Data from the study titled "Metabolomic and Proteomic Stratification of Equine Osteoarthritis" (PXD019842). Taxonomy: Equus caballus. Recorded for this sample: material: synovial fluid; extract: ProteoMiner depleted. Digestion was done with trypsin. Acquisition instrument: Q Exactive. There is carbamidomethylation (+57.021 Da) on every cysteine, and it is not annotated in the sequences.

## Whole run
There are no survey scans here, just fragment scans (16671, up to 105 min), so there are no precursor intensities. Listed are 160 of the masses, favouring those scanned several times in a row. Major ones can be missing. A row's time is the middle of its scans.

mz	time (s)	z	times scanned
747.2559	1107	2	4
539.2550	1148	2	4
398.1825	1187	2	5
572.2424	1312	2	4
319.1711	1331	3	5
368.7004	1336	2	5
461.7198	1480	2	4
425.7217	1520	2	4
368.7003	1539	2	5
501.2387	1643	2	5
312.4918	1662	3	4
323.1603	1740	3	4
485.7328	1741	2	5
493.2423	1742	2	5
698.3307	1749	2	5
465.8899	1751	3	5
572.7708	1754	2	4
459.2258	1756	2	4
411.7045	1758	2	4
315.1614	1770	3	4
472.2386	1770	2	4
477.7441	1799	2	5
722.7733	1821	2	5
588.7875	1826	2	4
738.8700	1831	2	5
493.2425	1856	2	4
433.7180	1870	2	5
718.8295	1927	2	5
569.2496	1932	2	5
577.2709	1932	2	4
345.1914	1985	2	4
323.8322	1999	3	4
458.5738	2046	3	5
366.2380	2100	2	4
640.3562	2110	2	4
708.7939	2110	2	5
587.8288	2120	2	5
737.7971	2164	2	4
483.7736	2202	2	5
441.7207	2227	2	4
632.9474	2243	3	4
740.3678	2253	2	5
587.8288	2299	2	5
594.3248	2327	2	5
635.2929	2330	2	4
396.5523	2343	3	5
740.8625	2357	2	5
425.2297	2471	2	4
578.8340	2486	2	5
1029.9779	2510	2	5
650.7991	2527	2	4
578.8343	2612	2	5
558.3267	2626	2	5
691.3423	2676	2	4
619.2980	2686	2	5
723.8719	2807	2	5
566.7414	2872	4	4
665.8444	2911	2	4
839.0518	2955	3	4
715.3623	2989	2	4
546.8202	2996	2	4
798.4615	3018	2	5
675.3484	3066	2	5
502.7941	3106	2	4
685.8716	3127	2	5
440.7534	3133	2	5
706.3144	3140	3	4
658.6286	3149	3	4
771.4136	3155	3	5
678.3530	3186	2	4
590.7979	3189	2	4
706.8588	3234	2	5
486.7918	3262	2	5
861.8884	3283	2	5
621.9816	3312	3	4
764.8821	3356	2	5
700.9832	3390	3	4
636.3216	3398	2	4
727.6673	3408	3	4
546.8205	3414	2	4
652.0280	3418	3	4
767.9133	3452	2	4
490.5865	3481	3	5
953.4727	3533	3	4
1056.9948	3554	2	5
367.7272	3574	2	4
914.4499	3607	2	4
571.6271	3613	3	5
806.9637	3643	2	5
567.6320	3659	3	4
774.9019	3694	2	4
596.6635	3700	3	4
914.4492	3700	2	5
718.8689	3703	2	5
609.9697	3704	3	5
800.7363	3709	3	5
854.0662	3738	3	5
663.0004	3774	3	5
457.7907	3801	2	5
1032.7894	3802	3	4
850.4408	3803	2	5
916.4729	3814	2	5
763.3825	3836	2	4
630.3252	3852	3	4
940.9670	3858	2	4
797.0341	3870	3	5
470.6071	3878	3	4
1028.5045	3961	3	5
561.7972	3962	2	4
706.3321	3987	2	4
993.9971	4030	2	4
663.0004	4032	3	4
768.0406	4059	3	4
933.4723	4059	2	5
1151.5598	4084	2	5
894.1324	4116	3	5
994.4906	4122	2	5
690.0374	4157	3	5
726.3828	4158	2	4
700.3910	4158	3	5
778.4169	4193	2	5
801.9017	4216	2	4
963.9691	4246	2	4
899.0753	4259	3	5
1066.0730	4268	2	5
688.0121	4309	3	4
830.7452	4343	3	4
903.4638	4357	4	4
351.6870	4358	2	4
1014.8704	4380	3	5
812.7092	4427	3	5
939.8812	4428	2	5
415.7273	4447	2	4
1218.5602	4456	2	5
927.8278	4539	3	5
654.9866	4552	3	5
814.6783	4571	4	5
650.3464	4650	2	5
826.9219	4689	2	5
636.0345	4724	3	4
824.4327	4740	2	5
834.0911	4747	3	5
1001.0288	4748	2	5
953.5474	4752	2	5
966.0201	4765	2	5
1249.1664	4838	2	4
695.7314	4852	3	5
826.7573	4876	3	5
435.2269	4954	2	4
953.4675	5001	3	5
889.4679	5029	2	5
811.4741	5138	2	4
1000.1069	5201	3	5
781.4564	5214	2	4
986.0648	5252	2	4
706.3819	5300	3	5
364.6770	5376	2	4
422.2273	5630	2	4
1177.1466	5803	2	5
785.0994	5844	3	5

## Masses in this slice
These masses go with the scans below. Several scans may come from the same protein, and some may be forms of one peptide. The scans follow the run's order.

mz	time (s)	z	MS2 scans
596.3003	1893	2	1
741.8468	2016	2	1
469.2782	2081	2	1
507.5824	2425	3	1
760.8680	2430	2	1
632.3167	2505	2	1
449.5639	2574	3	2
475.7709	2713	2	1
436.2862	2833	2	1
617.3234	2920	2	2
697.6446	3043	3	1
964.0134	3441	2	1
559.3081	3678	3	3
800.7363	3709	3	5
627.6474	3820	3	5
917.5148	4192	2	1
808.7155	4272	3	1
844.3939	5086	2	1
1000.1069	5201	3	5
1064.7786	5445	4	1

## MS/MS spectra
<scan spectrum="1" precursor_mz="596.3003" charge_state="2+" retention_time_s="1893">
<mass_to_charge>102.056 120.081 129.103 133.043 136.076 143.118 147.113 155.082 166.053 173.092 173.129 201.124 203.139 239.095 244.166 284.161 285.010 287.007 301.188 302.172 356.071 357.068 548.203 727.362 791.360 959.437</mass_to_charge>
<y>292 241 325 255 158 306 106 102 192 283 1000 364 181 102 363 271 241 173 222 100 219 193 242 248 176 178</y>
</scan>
ID: TVTVPTM[Oxidation]SDPK
How sure: confident
Source protein: Serpin family F member 1 (SERPINF1, A0A9L0TIY3)
Peak labels: 147.113 = y1 | 244.166 = y2 | 791.360 = y7 | 201.124 = b2 | 302.172 = b3 | 129.103 = y1-18 | 727.362 = y7-64 | 284.161 = b3-18 | 173.129 = a2 | 548.203 = int PTM[Oxidation]SD

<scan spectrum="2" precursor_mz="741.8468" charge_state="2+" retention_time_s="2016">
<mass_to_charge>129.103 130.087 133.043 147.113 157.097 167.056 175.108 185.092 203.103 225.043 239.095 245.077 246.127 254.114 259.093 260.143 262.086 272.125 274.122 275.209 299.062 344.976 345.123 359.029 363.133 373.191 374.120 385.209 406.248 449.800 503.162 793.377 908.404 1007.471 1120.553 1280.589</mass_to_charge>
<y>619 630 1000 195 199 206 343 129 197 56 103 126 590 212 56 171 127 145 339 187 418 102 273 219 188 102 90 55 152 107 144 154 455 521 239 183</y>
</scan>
ID: TTCLVDEEEMKK
How sure: confident
Source protein: Inter-alpha-trypsin inhibitor heavy chain H1 (ITIH1, A0A9L0S1S1)
Peak labels: 147.113 = y1 | 275.209 = y2 | 406.248 = y3 | 793.377 = y6 | 908.404 = y7 | 1007.471 = y8 | 1120.553 = y9 | 1280.589 = y10 | 203.103 = b2 | 363.133 = b3 | 129.103 = y1-18 | 130.087 = y1-17 | 185.092 = b2-18 | 345.123 = b3-18 | 175.108 = a2 | 245.077 = int DE | 246.127 = int CL-28 | 259.093 = int EE | 260.143 = int MK | 262.086 = int TC | 274.122 = int CL | 373.191 = int CLV | 374.120 = int DEE | 503.162 = int DEEE | 133.043 = C(cam) immonium

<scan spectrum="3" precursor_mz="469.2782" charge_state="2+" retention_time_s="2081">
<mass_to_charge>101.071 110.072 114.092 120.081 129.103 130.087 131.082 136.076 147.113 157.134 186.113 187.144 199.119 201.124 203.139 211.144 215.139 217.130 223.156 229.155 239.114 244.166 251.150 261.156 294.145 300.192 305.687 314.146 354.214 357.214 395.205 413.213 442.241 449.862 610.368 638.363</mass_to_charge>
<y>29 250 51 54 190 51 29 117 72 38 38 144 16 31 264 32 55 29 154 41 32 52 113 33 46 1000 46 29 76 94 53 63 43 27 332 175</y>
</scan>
ID: LSVKFTSR
How sure: unlikely
Runners-up: ISSLHGVPK [unlikely]
Source protein: BCR activator of RhoGEF and GTPase (BCR, A0A3Q2H8V0), if the peptide is right
Peak labels, taking the likeliest candidate: 638.363 = y5 | 201.124 = b2 | 300.192 = b3 | 120.081 = F immonium

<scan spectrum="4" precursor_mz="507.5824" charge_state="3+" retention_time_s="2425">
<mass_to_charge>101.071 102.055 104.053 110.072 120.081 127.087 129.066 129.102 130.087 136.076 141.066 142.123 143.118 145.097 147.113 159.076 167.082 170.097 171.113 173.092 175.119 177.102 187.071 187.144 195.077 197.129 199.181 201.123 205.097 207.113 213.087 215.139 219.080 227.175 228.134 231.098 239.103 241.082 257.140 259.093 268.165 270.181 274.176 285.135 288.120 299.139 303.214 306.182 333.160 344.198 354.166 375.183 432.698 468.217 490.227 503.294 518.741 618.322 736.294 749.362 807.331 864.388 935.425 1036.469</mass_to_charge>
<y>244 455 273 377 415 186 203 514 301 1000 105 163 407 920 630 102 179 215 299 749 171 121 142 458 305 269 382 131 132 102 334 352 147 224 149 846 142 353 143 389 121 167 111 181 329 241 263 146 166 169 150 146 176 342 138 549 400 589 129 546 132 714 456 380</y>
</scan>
ID: EEILTADMDAERK
How sure: confident
Source protein: Complement factor I (CFI, A0A9L0RE17)
Peak labels: 147.113 = y1 | 303.214 = y2 | 503.294 = y4 | 618.322 = y5 | 749.362 = y6 | 375.183 = y6(2+) | 864.388 = y7 | 432.698 = y7(2+) | 935.425 = y8 | 468.217 = y8(2+) | 1036.469 = y9 | 518.741 = y9(2+) | 259.093 = b2 | 129.102 = y1-18 | 130.087 = y1-17 | 241.082 = b2-18 | 354.166 = b3-18 | 102.055 = a1 | 231.098 = a2 | 145.097 = int TA-28 | 159.076 = int AD-28 | 173.092 = int TA | 187.071 = int AD | 187.144 = int LT-28 | 197.129 = int LT-18 | 199.181 = int IL-28 | 215.139 = int LT | 227.175 = int IL | 288.120 = int TAD | 104.053 = M immonium

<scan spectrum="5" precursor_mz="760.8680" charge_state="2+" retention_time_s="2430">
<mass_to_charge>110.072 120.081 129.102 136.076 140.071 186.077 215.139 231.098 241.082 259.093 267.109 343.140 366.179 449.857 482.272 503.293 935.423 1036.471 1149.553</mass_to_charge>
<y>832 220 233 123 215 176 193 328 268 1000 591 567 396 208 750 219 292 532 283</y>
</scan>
The same neutral mass as scan 4, at another charge and at about the same time. Recurring here: scan 4's b2, y4, y8 and y9.
ID: EEILTADMDAERK
How sure: probable
Source protein: Complement factor I (CFI, A0A9L0RE17)
Peak labels: 503.293 = y4 | 935.423 = y8 | 1036.471 = y9 | 1149.553 = y10 | 259.093 = b2 | 129.102 = y1-18 | 366.179 = y6-18(2+) | 241.082 = b2-18 | 231.098 = a2 | 215.139 = int LT

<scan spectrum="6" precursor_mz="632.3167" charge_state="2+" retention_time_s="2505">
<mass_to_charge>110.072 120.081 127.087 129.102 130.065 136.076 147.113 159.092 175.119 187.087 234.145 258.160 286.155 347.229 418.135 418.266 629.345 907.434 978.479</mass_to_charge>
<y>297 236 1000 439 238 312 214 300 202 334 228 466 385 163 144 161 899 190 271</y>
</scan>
ID: VWASSDAEALSK
How sure: confident
Source protein: Prothrombin (F2, F7BFJ1)
Peak labels: 147.113 = y1 | 234.145 = y2 | 347.229 = y3 | 418.266 = y4 | 907.434 = y9 | 978.479 = y10 | 286.155 = b2 | 129.102 = y1-18 | 258.160 = a2 | 159.092 = W immonium

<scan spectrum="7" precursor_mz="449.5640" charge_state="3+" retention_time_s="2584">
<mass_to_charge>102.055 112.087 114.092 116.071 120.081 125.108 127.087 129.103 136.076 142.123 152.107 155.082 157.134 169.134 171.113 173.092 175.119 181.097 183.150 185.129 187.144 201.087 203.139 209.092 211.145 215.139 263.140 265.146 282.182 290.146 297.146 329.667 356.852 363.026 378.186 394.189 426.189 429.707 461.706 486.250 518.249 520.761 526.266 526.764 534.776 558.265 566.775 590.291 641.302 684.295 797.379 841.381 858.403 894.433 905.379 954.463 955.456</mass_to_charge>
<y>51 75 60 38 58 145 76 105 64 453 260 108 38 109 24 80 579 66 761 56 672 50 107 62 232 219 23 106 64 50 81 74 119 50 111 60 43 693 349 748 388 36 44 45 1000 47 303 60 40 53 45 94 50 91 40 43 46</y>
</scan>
ID: LTPLAEEM[Oxidation]RDR
How sure: confident
Source protein: Apolipoprotein A-I (APOA1, A0A9L0RR06)
Peak labels: 175.119 = y1 | 290.146 = y2 | 297.146 = y4(2+) | 426.189 = y6(2+) | 461.706 = y7(2+) | 518.249 = y8(2+) | 566.775 = y9(2+) | 378.186 = y9(3+) | 215.139 = b2 | 265.146 = y4-64(2+) | 394.189 = y6-64(2+) | 858.403 = y7-64 | 905.379 = y7-17 | 429.707 = y7-64(2+) | 486.250 = y8-64(2+) | 534.776 = y9-64(2+) | 558.265 = y9-17(2+) | 520.761 = b9-17(2+) | 187.144 = a2 | 282.182 = int PLA | 102.055 = E immonium | 112.087 = R-17 immonium

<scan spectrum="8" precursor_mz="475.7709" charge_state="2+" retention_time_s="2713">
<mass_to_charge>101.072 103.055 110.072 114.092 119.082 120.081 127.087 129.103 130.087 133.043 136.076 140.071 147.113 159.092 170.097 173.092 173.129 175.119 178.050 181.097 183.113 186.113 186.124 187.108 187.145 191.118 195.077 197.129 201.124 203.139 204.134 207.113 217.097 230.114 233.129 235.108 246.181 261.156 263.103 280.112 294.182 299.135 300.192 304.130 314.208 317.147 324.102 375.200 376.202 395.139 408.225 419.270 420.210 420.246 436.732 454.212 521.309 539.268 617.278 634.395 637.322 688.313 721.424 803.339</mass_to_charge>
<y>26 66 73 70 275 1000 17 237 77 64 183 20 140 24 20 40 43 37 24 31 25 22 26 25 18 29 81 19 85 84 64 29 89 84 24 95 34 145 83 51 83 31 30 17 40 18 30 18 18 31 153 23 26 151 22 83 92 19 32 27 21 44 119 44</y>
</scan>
ID: TQSILFGGK
How sure: confident
Source protein: Serpin family A member 3 (SERPINA3, F6ZLR1)
Peak labels: 147.113 = y1 | 204.134 = y2 | 261.156 = y3 | 408.225 = y4 | 521.309 = y5 | 634.395 = y6 | 721.424 = y7 | 230.114 = b2 | 317.147 = b3 | 129.103 = y1-18 | 130.087 = y1-17 | 186.124 = y2-18 | 187.108 = y2-17 | 299.135 = b3-18 | 173.129 = int SI-28 | 183.113 = int SI-18 | 201.124 = int SI | 314.208 = int SIL | 101.072 = Q immonium | 120.081 = F immonium

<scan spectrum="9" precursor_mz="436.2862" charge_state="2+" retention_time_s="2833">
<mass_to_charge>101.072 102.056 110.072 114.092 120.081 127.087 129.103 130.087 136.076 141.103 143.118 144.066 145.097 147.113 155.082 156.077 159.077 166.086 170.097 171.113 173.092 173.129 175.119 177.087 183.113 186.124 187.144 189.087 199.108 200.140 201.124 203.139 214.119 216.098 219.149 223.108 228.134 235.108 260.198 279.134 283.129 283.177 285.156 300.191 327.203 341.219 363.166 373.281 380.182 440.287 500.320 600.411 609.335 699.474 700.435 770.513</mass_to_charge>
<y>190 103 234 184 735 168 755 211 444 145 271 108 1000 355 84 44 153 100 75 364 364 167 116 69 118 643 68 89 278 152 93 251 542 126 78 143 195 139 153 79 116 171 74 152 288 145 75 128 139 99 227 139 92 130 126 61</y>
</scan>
ID: TAVNILIK
How sure: confident
Source protein: CD109 antigen (CD109, A0A3Q2H3X2)
Peak labels: 147.113 = y1 | 260.198 = y2 | 373.281 = y3 | 600.411 = y5 | 699.474 = y6 | 770.513 = y7 | 173.092 = b2 | 129.103 = y1-18 | 130.087 = y1-17 | 155.082 = b2-18 | 145.097 = a2 | 285.156 = int AVN | 327.203 = int VNI | 341.219 = int NIL | 440.287 = int VNIL

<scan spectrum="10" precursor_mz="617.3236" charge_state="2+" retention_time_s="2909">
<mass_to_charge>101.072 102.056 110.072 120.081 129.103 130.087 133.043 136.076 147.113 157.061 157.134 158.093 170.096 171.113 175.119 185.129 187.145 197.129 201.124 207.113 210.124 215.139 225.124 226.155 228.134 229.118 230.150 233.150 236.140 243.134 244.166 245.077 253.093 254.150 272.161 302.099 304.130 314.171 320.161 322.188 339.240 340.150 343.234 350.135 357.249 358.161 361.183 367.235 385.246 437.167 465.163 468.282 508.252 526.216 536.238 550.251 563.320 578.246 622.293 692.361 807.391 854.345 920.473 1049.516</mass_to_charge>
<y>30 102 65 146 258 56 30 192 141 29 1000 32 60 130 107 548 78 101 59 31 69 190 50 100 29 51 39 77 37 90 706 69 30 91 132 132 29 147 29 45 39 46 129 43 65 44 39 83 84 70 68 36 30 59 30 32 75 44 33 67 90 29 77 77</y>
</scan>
ID: ALELDEGYVPK
How sure: confident
Source protein: Albumin (ALB, P35747)
Peak labels: 147.113 = y1 | 244.166 = y2 | 343.234 = y3 | 563.320 = y5 | 692.361 = y6 | 807.391 = y7 | 920.473 = y8 | 1049.516 = y9 | 185.129 = b2 | 314.171 = b3 | 129.103 = y1-18 | 130.087 = y1-17 | 226.155 = y2-18 | 157.134 = a2 | 197.129 = int VP | 201.124 = int LD-28 | 215.139 = int LE-28 | 225.124 = int LE-18 | 229.118 = int LD | 243.134 = int LE | 245.077 = int DE | 302.099 = int DEG | 320.161 = int GYV | 340.150 = int ELD-18 | 350.135 = int EGY | 358.161 = int ELD | 465.163 = int DEGY | 102.056 = E immonium | 136.076 = Y immonium

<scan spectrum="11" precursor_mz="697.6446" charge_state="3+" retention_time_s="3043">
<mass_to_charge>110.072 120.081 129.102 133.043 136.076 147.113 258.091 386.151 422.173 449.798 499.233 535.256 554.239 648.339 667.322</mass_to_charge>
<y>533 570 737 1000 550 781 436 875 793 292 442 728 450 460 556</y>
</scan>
ID: PAPCQICVCDNGAILCDK
How sure: probable
Source protein: Collagen type V alpha 2 chain (COL5A2, A0A9L0RVK7)
Peak labels: 147.113 = y1 | 422.173 = y3 | 535.256 = y4 | 648.339 = y5 | 554.239 = b5 | 667.322 = b6 | 129.102 = y1-18 | 258.091 = int PC | 386.151 = int PCQ | 499.233 = int PCQI | 133.043 = C(cam) immonium

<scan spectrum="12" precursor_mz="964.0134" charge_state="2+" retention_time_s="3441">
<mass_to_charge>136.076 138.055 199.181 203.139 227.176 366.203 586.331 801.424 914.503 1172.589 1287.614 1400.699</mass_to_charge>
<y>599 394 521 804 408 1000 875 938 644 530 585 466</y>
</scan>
ID: ILTAQLDEELGGTPVQSR
How sure: probable
Source protein: Gelsolin (GSN, Q28372)
Peak labels: 586.331 = y5 | 801.424 = y8 | 914.503 = y9 | 1172.589 = y11 | 1287.614 = y12 | 1400.699 = y13 | 227.176 = b2 | 199.181 = a2

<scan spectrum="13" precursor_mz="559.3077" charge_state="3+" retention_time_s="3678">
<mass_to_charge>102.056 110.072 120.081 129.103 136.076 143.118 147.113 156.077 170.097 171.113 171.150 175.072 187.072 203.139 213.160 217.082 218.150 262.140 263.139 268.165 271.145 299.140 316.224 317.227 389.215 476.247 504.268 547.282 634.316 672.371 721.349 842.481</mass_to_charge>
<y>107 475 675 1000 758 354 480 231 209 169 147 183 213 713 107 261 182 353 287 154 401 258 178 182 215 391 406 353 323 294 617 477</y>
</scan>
ID: KPGIFELGISSASGNAK
How sure: confident
Source protein: Complement component C8 beta chain (C8B, A0A3Q2LBD1)
Peak labels: 147.113 = y1 | 218.150 = y2 | 389.215 = y4 | 476.247 = y5 | 547.282 = y6 | 634.316 = y7 | 721.349 = y8 | 672.371 = b6 | 842.481 = b8 | 129.103 = y1-18 | 268.165 = int PGI | 102.056 = E immonium | 120.081 = F immonium

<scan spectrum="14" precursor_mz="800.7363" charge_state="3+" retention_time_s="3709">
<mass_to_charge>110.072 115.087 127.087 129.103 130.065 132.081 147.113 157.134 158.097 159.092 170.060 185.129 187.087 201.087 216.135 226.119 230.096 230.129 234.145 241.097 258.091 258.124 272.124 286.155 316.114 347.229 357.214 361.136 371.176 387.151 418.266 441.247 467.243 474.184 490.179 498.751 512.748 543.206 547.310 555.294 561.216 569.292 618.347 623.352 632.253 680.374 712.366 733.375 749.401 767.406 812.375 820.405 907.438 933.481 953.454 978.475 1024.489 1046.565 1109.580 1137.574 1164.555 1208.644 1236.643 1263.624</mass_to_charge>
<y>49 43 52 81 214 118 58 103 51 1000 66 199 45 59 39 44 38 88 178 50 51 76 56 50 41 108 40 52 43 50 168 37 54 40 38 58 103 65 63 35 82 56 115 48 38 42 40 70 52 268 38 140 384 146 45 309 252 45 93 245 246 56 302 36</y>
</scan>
Against scan 6, this peptide measures about 1136.57 Da heavier. Recurring here: that scan's y1, y2, y3, y4, y9 and y10.
ID: LAVTTHGSPCLVWASSDAEALSK
How sure: confident
Source protein: Prothrombin (F2, F7BFJ1)
Peak labels: 147.113 = y1 | 234.145 = y2 | 347.229 = y3 | 418.266 = y4 | 547.310 = y5 | 618.347 = y6 | 733.375 = y7 | 820.405 = y8 | 907.438 = y9 | 978.475 = y10 | 1164.555 = y11 | 1263.624 = y12 | 185.129 = b2 | 623.352 = b6 | 680.374 = b7 | 767.406 = b8 | 1024.489 = b10 | 512.748 = b10(2+) | 1137.574 = b11 | 569.292 = b11(2+) | 1236.643 = b12 | 129.103 = y1-18 | 216.135 = y2-18 | 749.401 = b8-18 | 157.134 = a2 | 1109.580 = a11 | 1208.644 = a12 | 201.087 = int AE | 230.096 = int PC-28 | 230.129 = int WA-28 | 258.091 = int PC | 258.124 = int WA | 272.124 = int AEA | 286.155 = int VW | 316.114 = int DAE | 361.136 = int ASSD | 371.176 = int PCL | 387.151 = int DAEA | 110.072 = H immonium | 159.092 = W immonium

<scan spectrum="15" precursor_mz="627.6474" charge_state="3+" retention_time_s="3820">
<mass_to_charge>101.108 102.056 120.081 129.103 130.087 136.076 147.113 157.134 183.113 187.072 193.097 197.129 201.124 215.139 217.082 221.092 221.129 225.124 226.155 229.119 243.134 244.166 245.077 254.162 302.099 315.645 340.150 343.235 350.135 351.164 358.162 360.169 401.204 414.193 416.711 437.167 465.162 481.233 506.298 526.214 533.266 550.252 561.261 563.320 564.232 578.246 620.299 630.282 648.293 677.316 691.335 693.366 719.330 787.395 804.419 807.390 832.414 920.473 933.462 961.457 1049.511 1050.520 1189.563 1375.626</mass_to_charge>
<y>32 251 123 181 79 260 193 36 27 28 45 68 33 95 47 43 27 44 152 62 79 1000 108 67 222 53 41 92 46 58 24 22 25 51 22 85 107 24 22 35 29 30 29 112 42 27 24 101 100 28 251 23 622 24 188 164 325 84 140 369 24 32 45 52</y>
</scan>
Compared with scan 10, the neutral mass is about 647.29 Da heavier. The peaks in common include that scan's y1, y2, y3, y5, y7, y8 and y9. Moved by the same mass: that scan's b2 to 832.414 (b7 here), b3 to 961.457 (b8 here).
ID: RPCFSALELDEGYVPK
How sure: confident
Source protein: Albumin (ALB, P35747)
Peak labels: 147.113 = y1 | 244.166 = y2 | 343.235 = y3 | 506.298 = y4 | 563.320 = y5 | 807.390 = y7 | 920.473 = y8 | 1049.511 = y9 | 254.162 = b2 | 414.193 = b3 | 561.261 = b4 | 648.293 = b5 | 719.330 = b6 | 360.169 = b6(2+) | 832.414 = b7 | 416.711 = b7(2+) | 961.457 = b8 | 481.233 = b8(2+) | 1189.563 = b10 | 1375.626 = b12 | 129.103 = y1-18 | 130.087 = y1-17 | 226.155 = y2-18 | 630.282 = b5-18 | 315.645 = b5-18(2+) | 351.164 = b6-18(2+) | 533.266 = a4 | 620.299 = a5 | 691.335 = a6 | 804.419 = a7 | 933.462 = a8 | 187.072 = int EG | 193.097 = int GY-28 | 197.129 = int VP | 201.124 = int LD-28 | 215.139 = int LE-28 | 217.082 = int DE-28 | 221.092 = int GY | 225.124 = int LE-18 | 229.119 = int LD | 243.134 = int LE | 245.077 = int DE | 302.099 = int DEG | 340.150 = int ELD-18 | 350.135 = int EGY | 358.162 = int ELD | 401.204 = int SALE | 465.162 = int DEGY | 101.108 = K immonium | 102.056 = E immonium | 120.081 = F immonium | 136.076 = Y immonium | 1050.520 = y9 13C

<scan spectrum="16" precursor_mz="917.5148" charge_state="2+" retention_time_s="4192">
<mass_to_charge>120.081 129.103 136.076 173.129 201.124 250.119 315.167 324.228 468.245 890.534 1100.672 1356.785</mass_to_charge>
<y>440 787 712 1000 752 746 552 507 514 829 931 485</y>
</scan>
ID: SINYGQAPLPLLVGYTK
How sure: probable
Source protein: Vitamin D-binding protein (GC, F6T0P6)
Peak labels: 468.245 = y4 | 890.534 = y8 | 1100.672 = y10 | 1356.785 = y13 | 201.124 = b2 | 315.167 = b3 | 129.103 = y1-18 | 173.129 = a2 | 324.228 = int LPL | 136.076 = Y immonium

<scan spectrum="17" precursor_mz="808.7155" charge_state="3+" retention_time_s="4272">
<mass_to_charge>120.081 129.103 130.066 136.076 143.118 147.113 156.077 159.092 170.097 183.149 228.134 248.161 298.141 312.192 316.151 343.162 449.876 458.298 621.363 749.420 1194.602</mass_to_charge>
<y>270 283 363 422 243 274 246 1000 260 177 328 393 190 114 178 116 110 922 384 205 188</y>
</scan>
ID: GGLDWCNAGWLSDGSVQYPITK
How sure: probable
Source protein: Hyaluronan and proteoglycan link protein 1 (HAPLN1, Q28381)
Peak labels: 147.113 = y1 | 248.161 = y2 | 458.298 = y4 | 621.363 = y5 | 749.420 = y6 | 1194.602 = y11 | 228.134 = b3 | 343.162 = b4 | 129.103 = y1-18 | 298.141 = int LSD-18 | 312.192 = int PIT | 316.151 = int LSD | 136.076 = Y immonium | 159.092 = W immonium

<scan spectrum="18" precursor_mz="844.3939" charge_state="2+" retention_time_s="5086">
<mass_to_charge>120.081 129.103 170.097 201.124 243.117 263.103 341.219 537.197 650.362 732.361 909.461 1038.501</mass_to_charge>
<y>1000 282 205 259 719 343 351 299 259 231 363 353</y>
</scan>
ID: [Gln->pyro-Glu]-QYFDIECVTLNFR
How sure: probable
Source protein: Serpin family A member 10 (SERPINA10, A0A5F5Q4D2)
Peak labels: 650.362 = y5 | 909.461 = y7 | 1038.501 = y8 | 537.197 = b4 | 201.124 = int VT | 263.103 = int FD | 120.081 = F immonium

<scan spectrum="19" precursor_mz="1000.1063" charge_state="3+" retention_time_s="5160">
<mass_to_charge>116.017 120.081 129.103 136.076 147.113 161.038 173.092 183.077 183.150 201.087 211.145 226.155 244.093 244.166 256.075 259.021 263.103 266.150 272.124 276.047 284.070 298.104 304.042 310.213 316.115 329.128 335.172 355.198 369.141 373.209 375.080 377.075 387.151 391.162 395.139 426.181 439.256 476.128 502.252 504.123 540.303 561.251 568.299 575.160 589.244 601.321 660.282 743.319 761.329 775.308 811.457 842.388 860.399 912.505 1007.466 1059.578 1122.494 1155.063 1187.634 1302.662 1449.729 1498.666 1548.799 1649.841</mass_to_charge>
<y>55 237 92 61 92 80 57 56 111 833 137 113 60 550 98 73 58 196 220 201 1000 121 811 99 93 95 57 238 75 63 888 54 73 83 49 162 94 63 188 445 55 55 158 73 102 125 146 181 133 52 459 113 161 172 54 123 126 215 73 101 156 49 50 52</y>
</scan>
ID: not identified

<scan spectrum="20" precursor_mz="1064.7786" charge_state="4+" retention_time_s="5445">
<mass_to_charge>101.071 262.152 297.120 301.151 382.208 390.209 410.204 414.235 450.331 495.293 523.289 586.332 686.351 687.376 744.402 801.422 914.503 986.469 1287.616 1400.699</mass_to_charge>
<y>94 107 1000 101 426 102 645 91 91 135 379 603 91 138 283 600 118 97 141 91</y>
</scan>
Compared with scan 12, this peptide measures about 2329.07 Da heavier. Shared peaks include that scan's y5, y8, y9, y12 and y13.
ID: [Gln->pyro-Glu]-QGQIIYNWQGAQSTQDEVAASAILTAQLDEELGGTPVQSR
How sure: probable
Source protein: Gelsolin (GSN, Q28372)
Peak labels: 262.152 = y2 | 390.209 = y3 | 586.332 = y5 | 687.376 = y6 | 744.402 = y7 | 801.422 = y8 | 914.503 = y9 | 1287.616 = y12 | 1400.699 = y13 | 297.120 = b3 | 410.204 = b4 | 523.289 = b5 | 686.351 = b6 | 986.469 = b8 | 382.208 = a4 | 495.293 = a5 | 301.151 = int TAQ | 414.235 = int LTAQ | 101.071 = Q immonium

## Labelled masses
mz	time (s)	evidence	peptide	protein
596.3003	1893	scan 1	TVTVPTM[Oxidation]SDPK	SERPINF1
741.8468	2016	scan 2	TTCLVDEEEMKK	ITIH1
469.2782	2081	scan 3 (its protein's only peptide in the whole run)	LSVKFTSR (only a guess)	BCR, if the peptide is right (rests on one peptide)
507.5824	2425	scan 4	EEILTADMDAERK	CFI
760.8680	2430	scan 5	EEILTADMDAERK	CFI
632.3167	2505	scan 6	VWASSDAEALSK	Prothrombin (F7BFJ1)
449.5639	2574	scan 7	LTPLAEEM[Oxidation]RDR	APOA1
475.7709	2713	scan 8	TQSILFGGK	SERPINA3
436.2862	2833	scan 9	TAVNILIK	CD109
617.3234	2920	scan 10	ALELDEGYVPK	ALB
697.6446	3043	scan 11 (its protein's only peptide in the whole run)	PAPCQICVCDNGAILCDK	COL5A2 (rests on one peptide)
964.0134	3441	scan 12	ILTAQLDEELGGTPVQSR	GSN
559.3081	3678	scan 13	KPGIFELGISSASGNAK	C8B
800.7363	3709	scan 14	LAVTTHGSPCLVWASSDAEALSK	Prothrombin (F7BFJ1)
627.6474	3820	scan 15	RPCFSALELDEGYVPK	ALB
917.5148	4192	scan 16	SINYGQAPLPLLVGYTK	Vitamin D-binding protein (F6T0P6)
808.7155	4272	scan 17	GGLDWCNAGWLSDGSVQYPITK	HAPLN1
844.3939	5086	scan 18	[Gln->pyro-Glu]-QYFDIECVTLNFR	SERPINA10
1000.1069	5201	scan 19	unknown	-
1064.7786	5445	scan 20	[Gln->pyro-Glu]-QGQIIYNWQGAQSTQDEVAASAILTAQLDEELGGTPVQSR	GSN

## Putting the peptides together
- Scans 6 and 14: 2 peptides of Prothrombin (F2, F7BFJ1). These scans cover residues 225-247 of its 622 residues.
- Scans 10 and 15: 2 peptides of Albumin (ALB, P35747). These scans cover residues 508-523 of its 607 residues.
- Scans 12 and 20: 2 peptides of Gelsolin (GSN, Q28372). These scans cover residues 435-474 of its 731 residues.